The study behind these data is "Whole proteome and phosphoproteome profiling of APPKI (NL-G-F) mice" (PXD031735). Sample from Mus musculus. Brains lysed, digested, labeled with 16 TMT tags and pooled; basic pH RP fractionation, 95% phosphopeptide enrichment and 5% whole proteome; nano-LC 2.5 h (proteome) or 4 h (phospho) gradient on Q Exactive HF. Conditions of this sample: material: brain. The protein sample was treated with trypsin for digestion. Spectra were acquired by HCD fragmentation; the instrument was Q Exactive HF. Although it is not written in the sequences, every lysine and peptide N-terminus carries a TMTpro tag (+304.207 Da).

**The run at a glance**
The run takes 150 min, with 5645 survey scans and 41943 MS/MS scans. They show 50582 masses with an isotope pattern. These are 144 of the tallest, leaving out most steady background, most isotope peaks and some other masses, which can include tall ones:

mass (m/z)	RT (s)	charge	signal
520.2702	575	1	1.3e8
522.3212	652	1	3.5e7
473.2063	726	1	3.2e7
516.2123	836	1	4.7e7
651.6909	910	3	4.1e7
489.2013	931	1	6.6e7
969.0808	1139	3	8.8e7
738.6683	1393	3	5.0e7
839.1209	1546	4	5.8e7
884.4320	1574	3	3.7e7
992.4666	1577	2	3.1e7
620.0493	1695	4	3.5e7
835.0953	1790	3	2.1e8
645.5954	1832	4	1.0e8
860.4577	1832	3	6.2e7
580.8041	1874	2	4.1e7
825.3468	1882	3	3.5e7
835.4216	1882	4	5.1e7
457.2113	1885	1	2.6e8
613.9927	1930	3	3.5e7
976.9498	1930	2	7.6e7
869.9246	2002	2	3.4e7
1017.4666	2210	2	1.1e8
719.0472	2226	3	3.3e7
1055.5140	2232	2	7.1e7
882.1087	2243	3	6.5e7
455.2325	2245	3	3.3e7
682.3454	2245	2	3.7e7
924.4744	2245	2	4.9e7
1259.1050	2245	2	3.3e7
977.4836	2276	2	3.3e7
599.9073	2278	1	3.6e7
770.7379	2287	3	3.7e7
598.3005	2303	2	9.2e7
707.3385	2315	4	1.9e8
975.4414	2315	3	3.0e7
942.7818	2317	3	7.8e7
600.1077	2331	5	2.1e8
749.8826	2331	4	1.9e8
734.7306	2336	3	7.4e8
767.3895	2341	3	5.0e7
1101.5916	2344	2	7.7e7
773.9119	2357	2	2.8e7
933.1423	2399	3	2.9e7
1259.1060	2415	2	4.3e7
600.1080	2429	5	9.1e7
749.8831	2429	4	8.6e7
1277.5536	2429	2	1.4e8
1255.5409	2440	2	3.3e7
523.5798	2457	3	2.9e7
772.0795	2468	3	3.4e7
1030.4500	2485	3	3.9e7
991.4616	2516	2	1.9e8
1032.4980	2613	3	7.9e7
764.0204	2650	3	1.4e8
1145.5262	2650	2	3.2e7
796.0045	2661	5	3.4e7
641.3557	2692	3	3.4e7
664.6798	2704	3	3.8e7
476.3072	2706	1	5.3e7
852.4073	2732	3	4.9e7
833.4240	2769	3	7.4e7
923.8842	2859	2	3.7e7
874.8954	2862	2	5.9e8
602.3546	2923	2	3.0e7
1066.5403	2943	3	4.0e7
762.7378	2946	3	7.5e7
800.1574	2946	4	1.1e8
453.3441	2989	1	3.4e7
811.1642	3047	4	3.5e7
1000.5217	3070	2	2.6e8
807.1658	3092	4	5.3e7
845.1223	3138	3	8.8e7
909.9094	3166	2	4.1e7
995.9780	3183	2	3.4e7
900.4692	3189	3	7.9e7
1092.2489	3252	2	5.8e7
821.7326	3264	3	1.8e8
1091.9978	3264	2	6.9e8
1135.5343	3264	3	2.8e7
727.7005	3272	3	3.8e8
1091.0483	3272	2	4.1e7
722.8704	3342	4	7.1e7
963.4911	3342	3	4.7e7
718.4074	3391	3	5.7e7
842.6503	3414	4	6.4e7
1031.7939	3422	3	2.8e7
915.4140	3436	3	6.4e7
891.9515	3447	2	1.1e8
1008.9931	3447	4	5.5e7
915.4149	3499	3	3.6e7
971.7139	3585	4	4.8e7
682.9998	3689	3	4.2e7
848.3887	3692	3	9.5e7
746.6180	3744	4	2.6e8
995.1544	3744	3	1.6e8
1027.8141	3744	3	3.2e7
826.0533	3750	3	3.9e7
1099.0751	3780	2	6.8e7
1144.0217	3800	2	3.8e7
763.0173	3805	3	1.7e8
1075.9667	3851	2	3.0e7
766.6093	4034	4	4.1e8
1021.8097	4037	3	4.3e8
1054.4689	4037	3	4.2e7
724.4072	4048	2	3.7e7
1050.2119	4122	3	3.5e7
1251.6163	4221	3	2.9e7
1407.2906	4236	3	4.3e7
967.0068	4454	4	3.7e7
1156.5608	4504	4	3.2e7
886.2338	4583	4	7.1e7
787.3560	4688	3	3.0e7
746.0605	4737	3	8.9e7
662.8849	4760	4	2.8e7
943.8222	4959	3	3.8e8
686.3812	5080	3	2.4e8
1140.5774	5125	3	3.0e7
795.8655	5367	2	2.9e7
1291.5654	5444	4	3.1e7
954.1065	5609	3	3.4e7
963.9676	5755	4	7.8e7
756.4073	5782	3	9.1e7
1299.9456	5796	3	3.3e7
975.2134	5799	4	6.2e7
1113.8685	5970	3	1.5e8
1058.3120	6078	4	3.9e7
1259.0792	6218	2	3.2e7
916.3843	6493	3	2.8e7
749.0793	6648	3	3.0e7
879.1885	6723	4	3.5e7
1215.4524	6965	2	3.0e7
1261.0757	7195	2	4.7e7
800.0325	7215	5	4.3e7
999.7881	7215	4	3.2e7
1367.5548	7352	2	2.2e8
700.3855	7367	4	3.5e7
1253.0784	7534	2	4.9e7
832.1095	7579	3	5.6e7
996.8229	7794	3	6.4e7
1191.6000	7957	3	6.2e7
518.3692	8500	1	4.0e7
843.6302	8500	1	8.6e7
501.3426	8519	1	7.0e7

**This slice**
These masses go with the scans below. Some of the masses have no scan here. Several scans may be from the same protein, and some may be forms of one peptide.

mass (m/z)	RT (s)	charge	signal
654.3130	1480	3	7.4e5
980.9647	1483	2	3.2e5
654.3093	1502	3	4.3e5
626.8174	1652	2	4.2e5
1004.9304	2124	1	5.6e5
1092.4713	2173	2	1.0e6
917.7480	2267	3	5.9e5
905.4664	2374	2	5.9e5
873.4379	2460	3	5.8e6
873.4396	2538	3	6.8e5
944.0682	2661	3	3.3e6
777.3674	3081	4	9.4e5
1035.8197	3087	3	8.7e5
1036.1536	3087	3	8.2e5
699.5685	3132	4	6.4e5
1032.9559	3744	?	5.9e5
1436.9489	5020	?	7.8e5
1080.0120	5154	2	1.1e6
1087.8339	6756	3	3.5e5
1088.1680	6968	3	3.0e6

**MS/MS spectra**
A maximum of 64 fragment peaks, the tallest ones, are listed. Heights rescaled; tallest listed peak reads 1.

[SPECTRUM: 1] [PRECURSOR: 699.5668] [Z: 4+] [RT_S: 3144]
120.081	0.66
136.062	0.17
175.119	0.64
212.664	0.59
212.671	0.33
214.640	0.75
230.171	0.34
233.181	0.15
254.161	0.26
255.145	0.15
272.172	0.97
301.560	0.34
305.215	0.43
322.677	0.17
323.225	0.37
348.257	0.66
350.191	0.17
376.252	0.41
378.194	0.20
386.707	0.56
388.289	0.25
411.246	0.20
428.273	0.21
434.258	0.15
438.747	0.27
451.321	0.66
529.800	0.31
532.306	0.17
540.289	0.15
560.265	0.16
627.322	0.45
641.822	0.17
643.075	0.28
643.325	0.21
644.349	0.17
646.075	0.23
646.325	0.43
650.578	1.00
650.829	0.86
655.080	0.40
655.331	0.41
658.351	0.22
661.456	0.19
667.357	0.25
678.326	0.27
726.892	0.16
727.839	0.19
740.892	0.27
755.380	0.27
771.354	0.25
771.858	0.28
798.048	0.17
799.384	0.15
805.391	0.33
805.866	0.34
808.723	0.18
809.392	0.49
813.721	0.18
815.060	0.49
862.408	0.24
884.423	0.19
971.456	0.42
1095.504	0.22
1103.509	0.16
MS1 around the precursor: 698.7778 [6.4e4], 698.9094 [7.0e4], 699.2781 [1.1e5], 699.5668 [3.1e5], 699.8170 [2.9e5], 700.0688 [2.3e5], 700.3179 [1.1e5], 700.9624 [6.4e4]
Call: ASS[Phospho]TSRLS[Phospho]STSFMSEQSERPR - 0.35 or AS[Phospho]STSRLS[Phospho]STSFMSEQSERPR - 0.15 or ASS[Phospho]TSRLSS[Phospho]TSFMSEQSERPR - 0.15 or ASSTS[Phospho]RLS[Phospho]STSFMSEQSERPR - 0.10
Localization is not certain.
From: Regulating synaptic membrane exocytosis 1 (Rims1, F6VBV0), if the peptide is right
Matched peaks, assuming the first:
120.08: imm F
175.12: y1
214.64: y3++
254.16: y2-H2O
255.15: y2-NH3
272.17: y2
305.22: cleaved tag
322.68: y5++
348.26: a1
376.25: b1
378.19: y6-NH3++
386.71: y6++
411.25: y3-NH3
428.27: y3
438.75: b6-H3PO4++
532.31: b3-H3PO4
540.29: y4-NH3
560.27: y9++
627.32: y5-NH3
644.35: y5
727.84: y12++
755.38: y6-NH3
771.35: y13++
771.86: y13++ M+1
805.87: y14-H3PO4++
862.41: y15-H3PO4++
884.42: y7-NH3
971.46: y8-NH3

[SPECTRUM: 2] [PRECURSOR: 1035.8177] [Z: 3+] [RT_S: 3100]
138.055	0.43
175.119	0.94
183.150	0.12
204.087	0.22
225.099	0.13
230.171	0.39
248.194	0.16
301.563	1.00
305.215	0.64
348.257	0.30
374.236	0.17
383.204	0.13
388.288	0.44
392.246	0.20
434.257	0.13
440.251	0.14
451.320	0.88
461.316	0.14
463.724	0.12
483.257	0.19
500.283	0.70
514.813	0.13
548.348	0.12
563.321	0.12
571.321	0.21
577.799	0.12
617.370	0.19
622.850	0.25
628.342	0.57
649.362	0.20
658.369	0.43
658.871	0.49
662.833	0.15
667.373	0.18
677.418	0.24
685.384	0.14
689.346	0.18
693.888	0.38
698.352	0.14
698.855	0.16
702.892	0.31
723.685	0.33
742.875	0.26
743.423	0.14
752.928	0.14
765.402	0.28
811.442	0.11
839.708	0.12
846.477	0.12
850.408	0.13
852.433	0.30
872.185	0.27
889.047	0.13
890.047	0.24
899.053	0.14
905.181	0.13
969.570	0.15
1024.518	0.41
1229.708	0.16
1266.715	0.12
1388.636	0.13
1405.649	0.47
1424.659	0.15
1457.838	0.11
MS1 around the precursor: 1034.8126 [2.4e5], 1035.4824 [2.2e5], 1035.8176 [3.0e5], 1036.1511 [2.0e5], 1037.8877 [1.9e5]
Call: SRSQT[Phospho]PLSTAAVSS[Phospho]QDTASHGAPLDR via the M+1 peak - 0.40 or SRS[Phospho]QTPLSTAAVSS[Phospho]QDTASHGAPLDR via the M+1 peak - 0.40 or SRSQT[Phospho]PLSTAAVS[Phospho]SQDTASHGAPLDR via the M+1 peak - 0.10 or SRS[Phospho]QTPLSTAAVS[Phospho]SQDTASHGAPLDR via the M+1 peak - 0.10
Localization is not certain.
From: Regulating synaptic membrane exocytosis 1 (Rims1, F6VBV0)
Matched peaks, assuming the first:
175.12: y1
305.22: cleaved tag
383.20: y7++
392.25: b1
463.72: b5-H2O++
483.26: y4-NH3
500.28: y4
548.35: b2
571.32: y5
577.80: b7++
617.37: b3-H2O
622.85: b9-H3PO4++
628.34: y6
658.37: b10-H3PO4++
658.87: b10-H3PO4++ M+1
662.83: b9-H2O++
693.89: b11-H3PO4++
698.35: b10-H2O++
698.86: b10-H2O++ M+1
742.88: b11++
743.42: b12-H3PO4++
765.40: y7
846.48: b5-H3PO4
852.43: y8
1024.52: y10

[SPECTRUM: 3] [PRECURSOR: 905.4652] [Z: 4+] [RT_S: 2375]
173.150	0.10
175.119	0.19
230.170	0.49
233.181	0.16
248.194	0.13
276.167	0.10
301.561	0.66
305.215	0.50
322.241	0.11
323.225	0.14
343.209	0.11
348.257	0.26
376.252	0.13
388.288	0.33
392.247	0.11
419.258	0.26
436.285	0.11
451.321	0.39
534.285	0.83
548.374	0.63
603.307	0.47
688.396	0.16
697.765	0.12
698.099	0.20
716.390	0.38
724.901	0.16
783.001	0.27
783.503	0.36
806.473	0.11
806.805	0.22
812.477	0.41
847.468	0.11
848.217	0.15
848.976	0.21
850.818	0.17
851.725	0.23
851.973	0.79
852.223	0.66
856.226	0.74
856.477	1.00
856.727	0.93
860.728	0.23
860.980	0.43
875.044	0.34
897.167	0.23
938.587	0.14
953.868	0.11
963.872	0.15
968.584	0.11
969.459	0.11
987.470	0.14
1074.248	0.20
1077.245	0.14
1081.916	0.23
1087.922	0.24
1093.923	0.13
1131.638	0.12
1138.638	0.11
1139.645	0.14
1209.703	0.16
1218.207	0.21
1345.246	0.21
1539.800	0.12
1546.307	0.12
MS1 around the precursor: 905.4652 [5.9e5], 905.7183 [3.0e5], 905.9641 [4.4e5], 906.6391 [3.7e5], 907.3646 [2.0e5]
Call: NDS[Phospho]LSS[Phospho]DQSESVRPSPPKPHRPK via the M+1 peak - 0.35 or NDS[Phospho]LS[Phospho]SDQSESVRPSPPKPHRPK via the M+1 peak - 0.30 or NDS[Phospho]LSSDQS[Phospho]ESVRPSPPKPHRPK via the M+1 peak - 0.10 or NDS[Phospho]LSSDQSES[Phospho]VRPSPPKPHRPK via the M+1 peak - 0.10
Localization is not certain.
From: Regulating synaptic membrane exocytosis 1 (Rims1, F6VBV0)
Matched peaks, assuming the first:
305.22: cleaved tag
343.21: internal-SVR
419.26: b1
451.32: y1
534.29: b2
548.37: y2
603.31: b3-H3PO4
697.77: y13+++
698.10: y13+++ M+1
716.39: b4-H3PO4
783.00: y8++
783.50: y8++ M+1
812.48: y16+++
850.82: y17+++
875.04: y10++
938.59: y5
1209.70: y16-NH3++
1218.21: y16++

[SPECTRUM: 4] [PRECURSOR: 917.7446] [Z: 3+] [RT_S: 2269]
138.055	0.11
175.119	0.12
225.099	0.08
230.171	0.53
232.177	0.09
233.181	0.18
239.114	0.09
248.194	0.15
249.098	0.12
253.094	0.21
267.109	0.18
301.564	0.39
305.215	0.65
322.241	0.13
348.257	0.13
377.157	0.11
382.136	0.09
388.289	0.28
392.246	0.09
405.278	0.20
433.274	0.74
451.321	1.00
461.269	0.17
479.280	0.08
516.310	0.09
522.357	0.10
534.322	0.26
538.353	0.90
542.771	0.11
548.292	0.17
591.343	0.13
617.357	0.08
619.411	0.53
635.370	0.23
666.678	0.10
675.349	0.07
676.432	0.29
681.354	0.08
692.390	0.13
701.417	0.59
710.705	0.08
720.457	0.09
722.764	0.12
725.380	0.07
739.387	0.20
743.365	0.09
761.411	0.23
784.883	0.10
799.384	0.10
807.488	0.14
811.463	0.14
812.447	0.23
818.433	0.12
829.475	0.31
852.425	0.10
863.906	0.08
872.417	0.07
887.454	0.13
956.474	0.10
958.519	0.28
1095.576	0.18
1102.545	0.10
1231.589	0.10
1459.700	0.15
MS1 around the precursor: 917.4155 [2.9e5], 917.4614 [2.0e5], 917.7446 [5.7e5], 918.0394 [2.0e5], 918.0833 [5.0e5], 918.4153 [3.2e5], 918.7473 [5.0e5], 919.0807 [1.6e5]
Call: QTTGS[Phospho]GS[Phospho]SQELDHEQYSK via the M+1 peak - 0.45 or QTTGS[Phospho]GSS[Phospho]QELDHEQYSK via the M+1 peak - 0.40 or QTTGSGS[Phospho]S[Phospho]QELDHEQYSK via the M+1 peak - 0.10
Localization is not certain.
From: Regulating synaptic membrane exocytosis 1 (Rims1, F6VBV0)
Matched peaks, assuming the first:
225.10: internal-DH-CO
239.11: internal-HE-CO
249.10: internal-HE-H2O
253.09: internal-DH
267.11: internal-HE
305.22: cleaved tag
382.14: internal-DHE
405.28: a1
433.27: b1
451.32: y1
516.31: b2-H2O
534.32: b2
538.35: y2
548.29: y6++
617.36: b3-H2O
635.37: b3
692.39: b4
701.42: y3
761.41: b5-H3PO4
811.46: y4-H2O
812.45: y4-NH3
818.43: b6-H3PO4
829.48: y4
958.52: y5
1095.58: y6

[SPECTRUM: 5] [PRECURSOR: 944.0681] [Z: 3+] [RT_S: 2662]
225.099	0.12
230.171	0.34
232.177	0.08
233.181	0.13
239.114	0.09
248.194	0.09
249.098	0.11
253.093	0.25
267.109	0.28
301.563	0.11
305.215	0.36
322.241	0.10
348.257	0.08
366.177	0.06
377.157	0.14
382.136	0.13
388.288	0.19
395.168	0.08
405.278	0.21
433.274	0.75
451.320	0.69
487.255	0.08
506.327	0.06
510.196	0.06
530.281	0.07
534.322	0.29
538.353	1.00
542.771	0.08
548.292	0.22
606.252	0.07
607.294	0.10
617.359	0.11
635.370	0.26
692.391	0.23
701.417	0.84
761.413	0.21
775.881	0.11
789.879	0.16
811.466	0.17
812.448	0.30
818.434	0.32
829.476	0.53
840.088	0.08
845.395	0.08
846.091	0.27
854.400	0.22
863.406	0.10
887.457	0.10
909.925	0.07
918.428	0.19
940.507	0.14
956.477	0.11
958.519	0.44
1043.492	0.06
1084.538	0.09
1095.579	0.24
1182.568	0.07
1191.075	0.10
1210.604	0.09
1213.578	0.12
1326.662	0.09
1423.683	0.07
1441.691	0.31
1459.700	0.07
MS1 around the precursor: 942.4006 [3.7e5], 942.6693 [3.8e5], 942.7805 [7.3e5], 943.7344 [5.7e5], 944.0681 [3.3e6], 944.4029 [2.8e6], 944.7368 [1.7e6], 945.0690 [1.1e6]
Call: QTTGS[Phospho]GS[Phospho]S[Phospho]QELDHEQYSK - 0.95
From: Regulating synaptic membrane exocytosis 1 (Rims1, F6VBV0)
Matched peaks:
225.10: internal-DH-CO
239.11: internal-HE-CO
249.10: internal-HE-H2O
253.09: internal-DH
267.11: internal-HE
305.22: cleaved tag
366.18: internal-LDH
377.16: internal-HEQ-H2O
382.14: internal-DHE
395.17: internal-HEQ
405.28: a1
433.27: b1
451.32: y1
506.33: a2
510.20: internal-DHEQ
534.32: b2
538.35: y2
548.29: y6++
617.36: b3-H2O
635.37: b3
692.39: b4
701.42: y3
761.41: b5-H3PO4
811.47: y4-H2O
812.45: y4-NH3
818.43: b6-H3PO4
829.48: y4
940.51: y5-H2O
958.52: y5
1095.58: y6
1210.60: y7

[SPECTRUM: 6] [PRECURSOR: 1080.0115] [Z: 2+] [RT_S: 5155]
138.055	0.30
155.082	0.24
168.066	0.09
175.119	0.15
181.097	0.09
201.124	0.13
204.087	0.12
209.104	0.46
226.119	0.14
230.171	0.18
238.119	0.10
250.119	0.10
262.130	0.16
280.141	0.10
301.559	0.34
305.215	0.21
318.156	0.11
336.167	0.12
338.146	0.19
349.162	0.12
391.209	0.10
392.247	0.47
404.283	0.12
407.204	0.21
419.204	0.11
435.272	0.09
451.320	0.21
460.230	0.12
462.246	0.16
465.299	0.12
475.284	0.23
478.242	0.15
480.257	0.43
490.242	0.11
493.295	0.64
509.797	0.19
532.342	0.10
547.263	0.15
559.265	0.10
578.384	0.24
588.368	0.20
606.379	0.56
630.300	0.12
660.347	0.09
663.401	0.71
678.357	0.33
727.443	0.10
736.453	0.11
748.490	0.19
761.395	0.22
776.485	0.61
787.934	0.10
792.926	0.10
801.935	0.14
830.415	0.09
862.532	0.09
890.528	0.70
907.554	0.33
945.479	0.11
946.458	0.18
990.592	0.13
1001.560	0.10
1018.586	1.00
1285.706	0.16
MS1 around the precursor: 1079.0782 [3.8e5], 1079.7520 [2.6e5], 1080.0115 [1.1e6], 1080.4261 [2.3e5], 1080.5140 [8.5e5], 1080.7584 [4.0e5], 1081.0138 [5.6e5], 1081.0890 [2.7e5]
Call: not identified

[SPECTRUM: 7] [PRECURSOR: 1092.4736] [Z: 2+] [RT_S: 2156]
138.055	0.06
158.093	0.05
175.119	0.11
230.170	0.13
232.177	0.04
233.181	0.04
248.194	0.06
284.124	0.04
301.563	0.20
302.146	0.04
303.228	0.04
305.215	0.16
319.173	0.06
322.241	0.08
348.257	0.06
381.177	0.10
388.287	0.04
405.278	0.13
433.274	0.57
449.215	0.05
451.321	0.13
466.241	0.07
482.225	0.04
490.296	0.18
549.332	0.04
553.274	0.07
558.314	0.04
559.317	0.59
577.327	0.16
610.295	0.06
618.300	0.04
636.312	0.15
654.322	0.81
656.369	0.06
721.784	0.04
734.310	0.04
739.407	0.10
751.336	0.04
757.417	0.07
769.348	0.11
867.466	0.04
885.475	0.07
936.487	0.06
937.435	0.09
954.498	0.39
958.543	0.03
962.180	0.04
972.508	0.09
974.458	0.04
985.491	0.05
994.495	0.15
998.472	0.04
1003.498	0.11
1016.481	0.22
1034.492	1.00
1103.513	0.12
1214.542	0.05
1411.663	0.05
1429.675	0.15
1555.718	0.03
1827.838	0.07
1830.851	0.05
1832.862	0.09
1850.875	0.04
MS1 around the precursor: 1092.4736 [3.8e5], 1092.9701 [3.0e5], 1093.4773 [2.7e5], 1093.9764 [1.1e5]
Call: QGS[Phospho]PTQS[Phospho]PPADTSFGSR - 0.90 or QGSPT[Phospho]QS[Phospho]PPADTSFGSR - 0.05
Localization is not certain.
From: Regulating synaptic membrane exocytosis 1 (Rims1, F6VBV0)
Matched peaks, assuming the first:
158.09: y1-NH3
175.12: y1
284.12: internal-PAD
302.15: y3-NH3
305.22: cleaved tag
319.17: y3
381.18: internal-PPAD
405.28: a1
433.27: b1
449.22: y4-NH3
466.24: y4
482.23: internal-PPADT
490.30: b2
553.27: y5
559.32: b3-H3PO4
636.31: y6-H2O
654.32: y6
656.37: b4-H3PO4
751.34: y7-H2O
757.42: b5-H3PO4
769.35: y7
885.48: b6-H3PO4
937.44: y9
1016.48: y10-H2O
1034.49: y10
1103.51: y11-H3PO4
1429.68: y14-H3PO4

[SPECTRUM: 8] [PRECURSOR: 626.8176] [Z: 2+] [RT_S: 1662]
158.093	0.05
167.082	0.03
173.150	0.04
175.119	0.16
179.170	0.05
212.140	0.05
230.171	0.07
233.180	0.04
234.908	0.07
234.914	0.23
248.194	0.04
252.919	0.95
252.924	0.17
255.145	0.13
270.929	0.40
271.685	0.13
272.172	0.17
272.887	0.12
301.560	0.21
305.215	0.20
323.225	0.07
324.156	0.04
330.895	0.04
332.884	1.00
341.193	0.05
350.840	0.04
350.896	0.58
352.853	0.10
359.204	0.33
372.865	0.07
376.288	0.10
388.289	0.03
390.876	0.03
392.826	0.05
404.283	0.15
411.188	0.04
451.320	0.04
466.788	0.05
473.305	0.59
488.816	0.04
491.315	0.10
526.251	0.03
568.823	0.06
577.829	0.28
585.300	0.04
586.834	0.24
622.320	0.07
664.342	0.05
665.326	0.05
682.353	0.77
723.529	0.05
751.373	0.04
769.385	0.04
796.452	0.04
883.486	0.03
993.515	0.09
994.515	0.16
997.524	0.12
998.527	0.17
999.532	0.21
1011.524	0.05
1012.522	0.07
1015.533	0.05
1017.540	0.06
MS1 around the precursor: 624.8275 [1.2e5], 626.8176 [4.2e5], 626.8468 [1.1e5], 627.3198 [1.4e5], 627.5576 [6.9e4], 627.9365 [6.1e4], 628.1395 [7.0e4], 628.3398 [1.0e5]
Call: VS[Phospho]PPESPR - 0.99
From: Regulating synaptic membrane exocytosis 1 (Rims1, F6VBV0)
Matched peaks:
158.09: y1-NH3
175.12: y1
255.15: y2-NH3
272.17: y2
305.22: cleaved tag
324.16: internal-PPE
341.19: y3-H2O
359.20: y3
376.29: a1
404.28: b1
411.19: internal-PPES
473.31: b2-H3PO4
577.83: precursor-H3PO4++
585.30: y5
664.34: y6-H2O
665.33: y6-NH3
682.35: y6
751.37: y7-H3PO4
796.45: b5-H3PO4
883.49: b6-H3PO4

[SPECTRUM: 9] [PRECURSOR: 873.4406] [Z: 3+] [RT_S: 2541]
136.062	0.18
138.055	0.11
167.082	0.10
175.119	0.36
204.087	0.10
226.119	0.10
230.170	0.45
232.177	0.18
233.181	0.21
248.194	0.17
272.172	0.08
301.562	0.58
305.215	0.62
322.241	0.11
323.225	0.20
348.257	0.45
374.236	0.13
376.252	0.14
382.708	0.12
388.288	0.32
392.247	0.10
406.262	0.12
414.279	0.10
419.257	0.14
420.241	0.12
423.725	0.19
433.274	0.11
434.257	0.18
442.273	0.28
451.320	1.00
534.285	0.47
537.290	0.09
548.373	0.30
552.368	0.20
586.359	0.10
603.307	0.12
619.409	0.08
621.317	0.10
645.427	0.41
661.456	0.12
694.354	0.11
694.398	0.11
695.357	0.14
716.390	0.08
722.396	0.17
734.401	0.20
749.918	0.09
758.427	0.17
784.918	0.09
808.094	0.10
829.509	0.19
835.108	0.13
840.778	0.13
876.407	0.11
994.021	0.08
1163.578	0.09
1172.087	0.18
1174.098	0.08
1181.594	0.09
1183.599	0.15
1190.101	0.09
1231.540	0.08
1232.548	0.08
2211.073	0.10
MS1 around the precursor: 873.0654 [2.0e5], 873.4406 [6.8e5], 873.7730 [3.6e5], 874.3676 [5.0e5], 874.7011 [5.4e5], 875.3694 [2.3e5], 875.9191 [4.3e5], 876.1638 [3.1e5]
Call: NDSLS[Phospho]SDQSESVRPSPPK - 0.55 or NDSLSS[Phospho]DQSESVRPSPPK - 0.45
Localization is not certain.
From: Regulating synaptic membrane exocytosis 1 (Rims1, F6VBV0)
Matched peaks, assuming the first:
305.22: cleaved tag
419.26: b1
451.32: y1
534.29: b2
548.37: y2
586.36: y8++
603.31: b3-H2O
621.32: b3
645.43: y3
694.40: y10++
716.39: b4-H2O
734.40: b4
749.92: y11-NH3++
758.43: y11++
829.51: y5
840.78: precursor-H3PO4+++
994.02: y16-H3PO4++

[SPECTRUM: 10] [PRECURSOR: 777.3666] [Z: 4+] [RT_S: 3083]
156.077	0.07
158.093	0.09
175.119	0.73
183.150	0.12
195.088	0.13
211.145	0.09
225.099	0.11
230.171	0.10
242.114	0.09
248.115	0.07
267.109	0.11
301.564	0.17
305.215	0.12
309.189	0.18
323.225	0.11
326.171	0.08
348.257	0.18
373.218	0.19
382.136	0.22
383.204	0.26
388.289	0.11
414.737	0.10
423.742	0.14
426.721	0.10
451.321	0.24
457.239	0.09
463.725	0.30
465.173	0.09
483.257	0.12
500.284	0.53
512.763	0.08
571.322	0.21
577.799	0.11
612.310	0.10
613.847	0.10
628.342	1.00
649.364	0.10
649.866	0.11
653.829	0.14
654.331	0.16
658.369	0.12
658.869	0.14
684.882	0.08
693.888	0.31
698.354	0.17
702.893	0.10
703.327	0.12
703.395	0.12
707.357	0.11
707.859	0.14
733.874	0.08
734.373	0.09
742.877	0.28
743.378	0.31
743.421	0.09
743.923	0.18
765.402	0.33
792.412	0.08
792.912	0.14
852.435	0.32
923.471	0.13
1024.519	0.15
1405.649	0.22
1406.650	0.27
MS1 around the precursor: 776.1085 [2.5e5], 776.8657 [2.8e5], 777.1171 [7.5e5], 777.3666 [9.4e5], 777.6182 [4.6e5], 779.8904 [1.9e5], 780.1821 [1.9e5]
Call: SRS[Phospho]QTPLSTAAVSS[Phospho]QDTASHGAPLDR via the M+2 peak - 0.30 or S[Phospho]RSQTPLSTAAVSS[Phospho]QDTASHGAPLDR via the M+2 peak - 0.30 or SRS[Phospho]QTPLSTAAVS[Phospho]SQDTASHGAPLDR via the M+2 peak - 0.15 or S[Phospho]RSQTPLSTAAVS[Phospho]SQDTASHGAPLDR via the M+2 peak - 0.10
Localization is not certain.
From: Regulating synaptic membrane exocytosis 1 (Rims1, F6VBV0)
Matched peaks, assuming the first:
158.09: y1-NH3
175.12: y1
183.15: internal-PL-CO
195.09: internal-HG
211.15: internal-PL
225.10: internal-SH
305.22: cleaved tag
309.19: b3-H3PO4++
326.17: internal-PLD
373.22: b4-H3PO4++
383.20: y7++
423.74: b5-H3PO4++
426.72: y8++
463.73: b5-H2O++
483.26: y4-NH3
500.28: y4
512.76: y10++
571.32: y5
577.80: b7++
612.31: b8-H2O++
628.34: y6
658.37: b10-H3PO4++
658.87: b10-H3PO4++ M+1
693.89: b11-H3PO4++
698.35: b10-H2O++
707.36: b10++
707.86: b10++ M+1
733.87: b11-H2O++
734.37: b11-H2O++ M+1
742.88: b11++
743.38: b11++ M+1
743.42: b12-H3PO4++
743.92: b12-H3PO4++ M+1
765.40: y7
792.41: b12++
792.91: b12++ M+1
852.44: y8
923.47: y9
1024.52: y10

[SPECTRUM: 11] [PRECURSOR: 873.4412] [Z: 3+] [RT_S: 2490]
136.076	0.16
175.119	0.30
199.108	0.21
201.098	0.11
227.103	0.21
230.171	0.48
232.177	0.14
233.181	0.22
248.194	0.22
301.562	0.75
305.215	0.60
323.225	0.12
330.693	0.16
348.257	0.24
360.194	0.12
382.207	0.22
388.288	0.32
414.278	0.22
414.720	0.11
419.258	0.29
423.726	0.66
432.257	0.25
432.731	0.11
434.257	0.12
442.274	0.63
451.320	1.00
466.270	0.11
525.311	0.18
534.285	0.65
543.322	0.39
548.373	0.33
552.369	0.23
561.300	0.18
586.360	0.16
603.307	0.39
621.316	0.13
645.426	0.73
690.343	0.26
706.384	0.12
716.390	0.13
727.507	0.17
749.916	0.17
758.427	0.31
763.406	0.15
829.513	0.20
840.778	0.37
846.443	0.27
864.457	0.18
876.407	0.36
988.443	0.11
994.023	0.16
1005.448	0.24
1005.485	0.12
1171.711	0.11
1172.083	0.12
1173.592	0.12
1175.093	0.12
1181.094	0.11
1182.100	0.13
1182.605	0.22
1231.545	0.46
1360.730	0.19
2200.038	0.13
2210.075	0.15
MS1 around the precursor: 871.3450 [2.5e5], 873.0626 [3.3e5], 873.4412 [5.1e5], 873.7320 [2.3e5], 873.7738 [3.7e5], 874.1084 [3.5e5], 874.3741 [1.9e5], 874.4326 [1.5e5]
Call: NDSLS[Phospho]SDQSESVRPSPPK - 0.65 or NDSLSS[Phospho]DQSESVRPSPPK - 0.20 or NDS[Phospho]LSSDQSESVRPSPPK - 0.15
Localization is not certain.
From: Regulating synaptic membrane exocytosis 1 (Rims1, F6VBV0)
Matched peaks, assuming the first:
305.22: cleaved tag
419.26: b1
451.32: y1
534.29: b2
548.37: y2
586.36: y8++
603.31: b3-H2O
621.32: b3
645.43: y3
716.39: b4-H2O
749.92: y11-NH3++
758.43: y11++
829.51: y5
840.78: precursor-H3PO4+++
994.02: y16-H3PO4++
1005.49: b7-H3PO4
1171.71: y8
2200.04: y17

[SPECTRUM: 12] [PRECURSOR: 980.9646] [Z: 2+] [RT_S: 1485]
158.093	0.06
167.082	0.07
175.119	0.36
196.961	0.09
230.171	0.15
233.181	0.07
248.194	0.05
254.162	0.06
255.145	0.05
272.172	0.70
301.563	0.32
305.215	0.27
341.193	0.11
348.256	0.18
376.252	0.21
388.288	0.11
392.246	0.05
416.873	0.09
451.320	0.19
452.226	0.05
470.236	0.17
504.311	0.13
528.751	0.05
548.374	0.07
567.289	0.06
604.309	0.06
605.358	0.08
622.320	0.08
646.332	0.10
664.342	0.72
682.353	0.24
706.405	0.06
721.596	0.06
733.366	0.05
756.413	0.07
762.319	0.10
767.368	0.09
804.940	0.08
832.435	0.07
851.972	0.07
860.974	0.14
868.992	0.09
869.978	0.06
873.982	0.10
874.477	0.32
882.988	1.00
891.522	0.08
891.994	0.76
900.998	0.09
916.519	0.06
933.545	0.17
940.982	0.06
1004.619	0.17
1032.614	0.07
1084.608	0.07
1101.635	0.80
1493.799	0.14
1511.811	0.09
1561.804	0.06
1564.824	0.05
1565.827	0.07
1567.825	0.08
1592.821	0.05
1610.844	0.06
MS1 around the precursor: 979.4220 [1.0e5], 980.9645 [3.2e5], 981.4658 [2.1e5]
Call: AQTTARVS[Phospho]PPES[Phospho]PR - 0.99
From: Regulating synaptic membrane exocytosis 1 (Rims1, F6VBV0)
Matched peaks:
158.09: y1-NH3
175.12: y1
254.16: y2-H2O
255.15: y2-NH3
272.17: y2
305.22: cleaved tag
341.19: y3-H3PO4
348.26: a1
376.25: b1
470.24: y4-H3PO4
504.31: b2
567.29: y5-H3PO4
605.36: b3
664.34: y6-H3PO4
706.41: b4
762.32: y6
916.52: b6-NH3
933.55: b6
1004.62: a7
1032.61: b7
1101.64: b8-H3PO4

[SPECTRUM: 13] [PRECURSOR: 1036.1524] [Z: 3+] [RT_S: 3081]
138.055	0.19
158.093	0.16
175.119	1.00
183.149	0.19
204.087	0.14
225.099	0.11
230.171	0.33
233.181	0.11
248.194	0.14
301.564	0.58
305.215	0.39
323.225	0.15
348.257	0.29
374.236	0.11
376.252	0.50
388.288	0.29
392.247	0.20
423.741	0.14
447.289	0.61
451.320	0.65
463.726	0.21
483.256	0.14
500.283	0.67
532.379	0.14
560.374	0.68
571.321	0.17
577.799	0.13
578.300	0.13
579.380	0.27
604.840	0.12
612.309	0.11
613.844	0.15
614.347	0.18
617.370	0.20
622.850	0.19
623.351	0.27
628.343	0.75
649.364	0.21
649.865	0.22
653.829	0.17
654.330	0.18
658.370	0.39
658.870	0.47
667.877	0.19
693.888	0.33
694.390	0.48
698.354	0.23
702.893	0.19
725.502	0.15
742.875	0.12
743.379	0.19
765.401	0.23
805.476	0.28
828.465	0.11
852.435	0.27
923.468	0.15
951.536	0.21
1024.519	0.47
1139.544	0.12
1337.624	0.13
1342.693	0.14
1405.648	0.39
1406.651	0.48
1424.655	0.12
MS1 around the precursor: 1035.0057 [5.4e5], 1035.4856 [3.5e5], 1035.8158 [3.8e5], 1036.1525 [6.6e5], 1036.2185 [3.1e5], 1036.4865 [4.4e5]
Call: SRS[Phospho]QTPLSTAAVSS[Phospho]QDTASHGAPLDR via the M+2 peak - 0.35 or SRSQT[Phospho]PLSTAAVSS[Phospho]QDTASHGAPLDR via the M+2 peak - 0.35 or SRS[Phospho]QTPLSTAAVS[Phospho]SQDTASHGAPLDR via the M+2 peak - 0.10 or SRSQT[Phospho]PLSTAAVS[Phospho]SQDTASHGAPLDR via the M+2 peak - 0.10
Localization is not certain.
From: Regulating synaptic membrane exocytosis 1 (Rims1, F6VBV0)
Matched peaks, assuming the first:
158.09: y1-NH3
175.12: y1
305.22: cleaved tag
392.25: b1
423.74: b5-H3PO4++
463.73: b5-H2O++
483.26: y4-NH3
500.28: y4
571.32: y5
577.80: b7++
578.30: b7++ M+1
612.31: b8-H2O++
617.37: b3-H3PO4
622.85: b9-H3PO4++
623.35: b9-H3PO4++ M+1
628.34: y6
658.37: b10-H3PO4++
658.87: b10-H3PO4++ M+1
693.89: b11-H3PO4++
694.39: b11-H3PO4++ M+1
698.35: b10-H2O++
742.88: b11++
743.38: b11++ M+1
765.40: y7
852.44: y8
923.47: y9
1024.52: y10
1139.54: y11

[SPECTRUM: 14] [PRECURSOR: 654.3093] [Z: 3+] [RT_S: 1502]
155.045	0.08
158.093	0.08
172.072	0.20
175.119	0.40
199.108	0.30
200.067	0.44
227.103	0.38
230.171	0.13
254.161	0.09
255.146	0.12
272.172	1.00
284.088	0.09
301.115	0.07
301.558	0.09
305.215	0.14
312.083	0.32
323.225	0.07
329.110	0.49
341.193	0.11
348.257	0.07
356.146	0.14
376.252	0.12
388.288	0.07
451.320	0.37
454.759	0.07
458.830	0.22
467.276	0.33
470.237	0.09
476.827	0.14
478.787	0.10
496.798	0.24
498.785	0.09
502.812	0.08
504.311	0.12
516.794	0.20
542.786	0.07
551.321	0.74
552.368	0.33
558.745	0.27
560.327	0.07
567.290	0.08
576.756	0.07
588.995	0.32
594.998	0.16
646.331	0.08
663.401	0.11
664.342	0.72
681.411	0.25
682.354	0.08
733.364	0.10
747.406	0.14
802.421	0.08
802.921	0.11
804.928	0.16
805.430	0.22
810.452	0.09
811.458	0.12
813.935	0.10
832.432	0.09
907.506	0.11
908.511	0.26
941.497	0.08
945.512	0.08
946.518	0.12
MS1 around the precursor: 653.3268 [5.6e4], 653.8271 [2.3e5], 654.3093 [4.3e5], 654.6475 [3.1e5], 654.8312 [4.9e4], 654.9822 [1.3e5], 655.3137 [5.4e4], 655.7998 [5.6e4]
The same neutral mass as scan 12, at another charge and at about the same time. Recurring here: scan 12's b1, b2, y1 and y2.
Call: AQTTARVS[Phospho]PPES[Phospho]PR - 0.90
From: Regulating synaptic membrane exocytosis 1 (Rims1, F6VBV0)
Matched peaks:
158.09: y1-NH3
175.12: y1
254.16: y2-H2O
255.15: y2-NH3
272.17: y2
305.22: cleaved tag
341.19: y3-H3PO4
348.26: a1
376.25: b1
467.28: b6++
470.24: y4-H3PO4
504.31: b2
551.32: b8-H3PO4++
567.29: y5-H3PO4
664.34: y6-H3PO4

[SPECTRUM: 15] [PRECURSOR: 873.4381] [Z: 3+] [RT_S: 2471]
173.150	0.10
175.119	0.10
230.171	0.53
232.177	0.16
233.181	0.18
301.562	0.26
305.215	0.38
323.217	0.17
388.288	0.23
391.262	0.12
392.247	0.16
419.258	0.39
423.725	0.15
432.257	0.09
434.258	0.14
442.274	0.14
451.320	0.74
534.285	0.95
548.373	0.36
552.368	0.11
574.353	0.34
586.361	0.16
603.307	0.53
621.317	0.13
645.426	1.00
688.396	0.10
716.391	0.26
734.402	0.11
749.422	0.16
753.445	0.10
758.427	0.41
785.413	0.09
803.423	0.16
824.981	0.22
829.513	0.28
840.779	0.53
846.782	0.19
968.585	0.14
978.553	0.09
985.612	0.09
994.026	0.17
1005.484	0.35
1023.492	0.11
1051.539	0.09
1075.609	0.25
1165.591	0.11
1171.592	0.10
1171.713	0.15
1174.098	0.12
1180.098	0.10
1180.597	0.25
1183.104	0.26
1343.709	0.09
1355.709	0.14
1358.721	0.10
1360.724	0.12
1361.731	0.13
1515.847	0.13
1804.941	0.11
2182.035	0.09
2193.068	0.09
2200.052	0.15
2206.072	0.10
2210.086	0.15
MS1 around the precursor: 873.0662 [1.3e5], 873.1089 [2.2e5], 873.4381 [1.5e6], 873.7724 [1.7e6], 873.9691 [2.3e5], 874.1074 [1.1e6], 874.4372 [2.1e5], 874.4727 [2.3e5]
Call: NDSLS[Phospho]SDQSESVRPSPPK - 0.65 or NDSLSSDQS[Phospho]ESVRPSPPK - 0.20 or NDSLSS[Phospho]DQSESVRPSPPK - 0.10
Localization is not certain.
From: Regulating synaptic membrane exocytosis 1 (Rims1, F6VBV0)
Matched peaks, assuming the first:
305.22: cleaved tag
323.22: y3++
391.26: a1
419.26: b1
451.32: y1
534.29: b2
548.37: y2
586.36: y8++
603.31: b3-H2O
621.32: b3
645.43: y3
716.39: b4-H2O
734.40: b4
749.42: y11-H2O++
758.43: y11++
803.42: b5-H3PO4
829.51: y5
840.78: precursor-H3PO4+++
968.59: y6-NH3
985.61: y6
994.03: y16-H3PO4++
1005.48: b7-H3PO4
1051.54: y17-H3PO4++
1171.71: y8
1515.85: y11
2182.04: y17-H2O
2200.05: y17

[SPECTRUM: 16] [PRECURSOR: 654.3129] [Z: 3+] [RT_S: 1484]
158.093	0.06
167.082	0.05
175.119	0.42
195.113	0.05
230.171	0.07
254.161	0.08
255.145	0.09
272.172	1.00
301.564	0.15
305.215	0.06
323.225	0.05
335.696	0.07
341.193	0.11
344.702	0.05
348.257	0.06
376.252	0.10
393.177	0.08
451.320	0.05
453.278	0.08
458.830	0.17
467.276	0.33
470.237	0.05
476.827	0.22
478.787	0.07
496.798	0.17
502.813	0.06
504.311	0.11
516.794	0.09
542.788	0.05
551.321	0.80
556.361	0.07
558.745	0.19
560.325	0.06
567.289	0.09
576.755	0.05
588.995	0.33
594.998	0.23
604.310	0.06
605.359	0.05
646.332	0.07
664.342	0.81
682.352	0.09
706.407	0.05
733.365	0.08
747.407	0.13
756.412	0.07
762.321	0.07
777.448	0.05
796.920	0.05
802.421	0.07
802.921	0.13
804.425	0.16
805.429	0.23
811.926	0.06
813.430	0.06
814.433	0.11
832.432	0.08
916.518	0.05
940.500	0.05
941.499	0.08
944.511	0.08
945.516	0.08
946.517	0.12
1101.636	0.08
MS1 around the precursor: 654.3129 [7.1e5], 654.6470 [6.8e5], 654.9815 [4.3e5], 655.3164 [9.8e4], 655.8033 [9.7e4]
Same neutral mass as scan 12, at another charge and at about the same time. The peaks in common include scan 12's b1, b2, b3, b4, y1, y2 and y6.
Call: AQTTARVS[Phospho]PPES[Phospho]PR - 0.99
From: Regulating synaptic membrane exocytosis 1 (Rims1, F6VBV0)
Matched peaks:
158.09: y1-NH3
175.12: y1
195.11: internal-PP
254.16: y2-H2O
255.15: y2-NH3
272.17: y2
305.22: cleaved tag
341.19: y3-H3PO4
348.26: a1
376.25: b1
467.28: b6++
470.24: y4-H3PO4
504.31: b2
551.32: b8-H3PO4++
567.29: y5-H3PO4
605.36: b3
664.34: y6-H3PO4
706.41: b4
762.32: y6
777.45: b5
916.52: b6-NH3
1101.64: b8-H3PO4

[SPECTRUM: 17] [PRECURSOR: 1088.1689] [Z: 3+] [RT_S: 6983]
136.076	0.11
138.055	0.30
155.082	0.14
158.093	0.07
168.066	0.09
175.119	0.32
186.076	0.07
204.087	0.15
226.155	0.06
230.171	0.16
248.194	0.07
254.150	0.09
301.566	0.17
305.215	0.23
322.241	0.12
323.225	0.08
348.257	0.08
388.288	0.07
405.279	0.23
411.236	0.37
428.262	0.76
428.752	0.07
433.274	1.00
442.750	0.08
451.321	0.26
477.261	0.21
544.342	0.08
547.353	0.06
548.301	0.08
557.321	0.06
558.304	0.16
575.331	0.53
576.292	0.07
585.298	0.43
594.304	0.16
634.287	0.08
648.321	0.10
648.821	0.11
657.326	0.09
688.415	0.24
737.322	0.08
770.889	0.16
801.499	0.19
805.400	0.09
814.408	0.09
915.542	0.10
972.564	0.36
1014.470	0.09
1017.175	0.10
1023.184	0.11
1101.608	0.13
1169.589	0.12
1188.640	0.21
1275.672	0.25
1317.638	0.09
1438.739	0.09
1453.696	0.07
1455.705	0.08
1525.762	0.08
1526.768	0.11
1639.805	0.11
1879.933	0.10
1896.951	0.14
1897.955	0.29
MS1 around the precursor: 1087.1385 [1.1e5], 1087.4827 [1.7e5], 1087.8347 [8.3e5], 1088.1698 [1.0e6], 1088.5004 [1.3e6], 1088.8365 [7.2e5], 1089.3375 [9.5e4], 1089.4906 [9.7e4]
Call: QPS[Phospho]RES[Phospho]TDGSINSYSSEGNLIFPGVR via the M+1 peak - 0.50 or QPS[Phospho]REST[Phospho]DGSINSYSSEGNLIFPGVR via the M+1 peak - 0.30 or QPS[Phospho]RESTDGS[Phospho]INSYSSEGNLIFPGVR via the M+1 peak - 0.10
Localization is not certain.
From: Regulating synaptic membrane exocytosis 1 (Rims1, F6VBV0)
Matched peaks, assuming the first:
136.08: imm Y
155.08: internal-PG
158.09: y1-NH3
175.12: y1
254.15: internal-PGV
305.22: cleaved tag
405.28: a1
411.24: y4-NH3
428.26: y4
433.27: b1
442.75: b5-H3PO4++
558.30: y5-NH3
575.33: y5
634.29: b8-H3PO4++
688.42: y6
801.50: y7
915.54: y8
972.56: y9
1101.61: y10
1188.64: y11
1275.67: y12
1438.74: y13
1525.76: y14
1526.77: y14 M+1
1639.81: y15
1879.93: y18-NH3
1896.95: y18
1897.96: y18 M+1

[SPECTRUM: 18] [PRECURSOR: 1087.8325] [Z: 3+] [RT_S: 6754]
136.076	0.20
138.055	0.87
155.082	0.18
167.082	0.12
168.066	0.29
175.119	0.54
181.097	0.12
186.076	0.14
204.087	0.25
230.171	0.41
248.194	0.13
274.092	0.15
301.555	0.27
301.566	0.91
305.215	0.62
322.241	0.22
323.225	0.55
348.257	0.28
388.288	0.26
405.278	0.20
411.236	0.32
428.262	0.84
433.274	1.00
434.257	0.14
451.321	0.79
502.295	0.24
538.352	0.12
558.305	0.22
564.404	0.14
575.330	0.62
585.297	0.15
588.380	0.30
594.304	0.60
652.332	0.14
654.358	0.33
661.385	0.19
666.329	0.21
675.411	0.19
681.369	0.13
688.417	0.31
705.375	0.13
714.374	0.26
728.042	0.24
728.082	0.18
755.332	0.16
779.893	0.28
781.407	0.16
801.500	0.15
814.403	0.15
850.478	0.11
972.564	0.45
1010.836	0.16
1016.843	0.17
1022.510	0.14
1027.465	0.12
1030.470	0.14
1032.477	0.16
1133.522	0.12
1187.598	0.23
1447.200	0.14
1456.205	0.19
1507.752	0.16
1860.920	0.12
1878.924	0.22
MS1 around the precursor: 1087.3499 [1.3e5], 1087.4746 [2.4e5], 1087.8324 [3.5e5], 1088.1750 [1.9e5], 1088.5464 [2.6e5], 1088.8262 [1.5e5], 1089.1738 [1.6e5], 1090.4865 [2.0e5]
Call: QPS[Phospho]RESTDGSINSYS[Phospho]SEGNLIFPGVR - 0.20 or QPS[Phospho]RESTDGSINSYSS[Phospho]EGNLIFPGVR - 0.15 or QPSRES[Phospho]TDGSINSYS[Phospho]SEGNLIFPGVR - 0.15 or QPSRES[Phospho]TDGSINSYSS[Phospho]EGNLIFPGVR - 0.10
Localization is not certain.
From: Regulating synaptic membrane exocytosis 1 (Rims1, F6VBV0), if the peptide is right
Matched peaks, assuming the first:
136.08: imm Y
175.12: y1
305.22: cleaved tag
405.28: a1
411.24: y4-NH3
428.26: y4
433.27: b1
558.31: y5-NH3
575.33: y5
594.30: b8-H3PO4++
666.33: b10-H3PO4++
688.42: y6
779.89: b12-H3PO4++
801.50: y7
972.56: y9
1187.60: b8-H3PO4
1507.75: y14-H3PO4
1878.92: y18-H3PO4

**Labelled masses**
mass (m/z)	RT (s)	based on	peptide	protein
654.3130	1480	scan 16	AQTTARVS[Phospho]PPES[Phospho]PR	Rims1
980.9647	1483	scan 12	AQTTARVS[Phospho]PPES[Phospho]PR	Rims1
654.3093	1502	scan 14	AQTTARVS[Phospho]PPES[Phospho]PR	Rims1
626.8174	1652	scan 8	VS[Phospho]PPESPR	Rims1
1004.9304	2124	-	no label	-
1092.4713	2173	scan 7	QGS[Phospho]PTQS[Phospho]PPADTSFGSR (site uncertain)	Rims1
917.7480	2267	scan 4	QTTGS[Phospho]GS[Phospho]SQELDHEQYSK via the M+1 peak (site uncertain)	Rims1
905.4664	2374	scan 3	NDS[Phospho]LSS[Phospho]DQSESVRPSPPKPHRPK via the M+1 peak (site uncertain)	Rims1
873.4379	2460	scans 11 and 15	NDSLS[Phospho]SDQSESVRPSPPK (site uncertain)	Rims1
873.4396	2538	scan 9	NDSLS[Phospho]SDQSESVRPSPPK (site uncertain)	Rims1
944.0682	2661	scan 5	QTTGS[Phospho]GS[Phospho]S[Phospho]QELDHEQYSK	Rims1
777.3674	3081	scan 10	SRS[Phospho]QTPLSTAAVSS[Phospho]QDTASHGAPLDR via the M+2 peak (site uncertain)	Rims1
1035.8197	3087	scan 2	SRSQT[Phospho]PLSTAAVSS[Phospho]QDTASHGAPLDR via the M+1 peak (site uncertain)	Rims1
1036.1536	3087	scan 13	SRS[Phospho]QTPLSTAAVSS[Phospho]QDTASHGAPLDR via the M+2 peak (site uncertain)	Rims1
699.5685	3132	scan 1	ASS[Phospho]TSRLS[Phospho]STSFMSEQSERPR (only a guess)	Rims1, if the peptide is right
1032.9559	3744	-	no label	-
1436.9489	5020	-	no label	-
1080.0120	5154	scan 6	no label	-
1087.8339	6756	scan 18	QPS[Phospho]RESTDGSINSYS[Phospho]SEGNLIFPGVR (only a guess)	Rims1, if the peptide is right
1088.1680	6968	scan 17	QPS[Phospho]RES[Phospho]TDGSINSYSSEGNLIFPGVR via the M+1 peak (site uncertain)	Rims1

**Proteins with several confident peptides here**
- Scans 2, 3, 4, 5, 7, 8, 9, 10, 11, 12, 13, 14, 15, 16 and 17: 8 peptides of Regulating synaptic membrane exocytosis 1 (Rims1, F6VBV0). These scans cover residues 239-264, 436-449, 512-534, 1224-1240, 1278-1295 and 1458-1483 of its 1666 residues. Scans 1 and 18 may belong here too.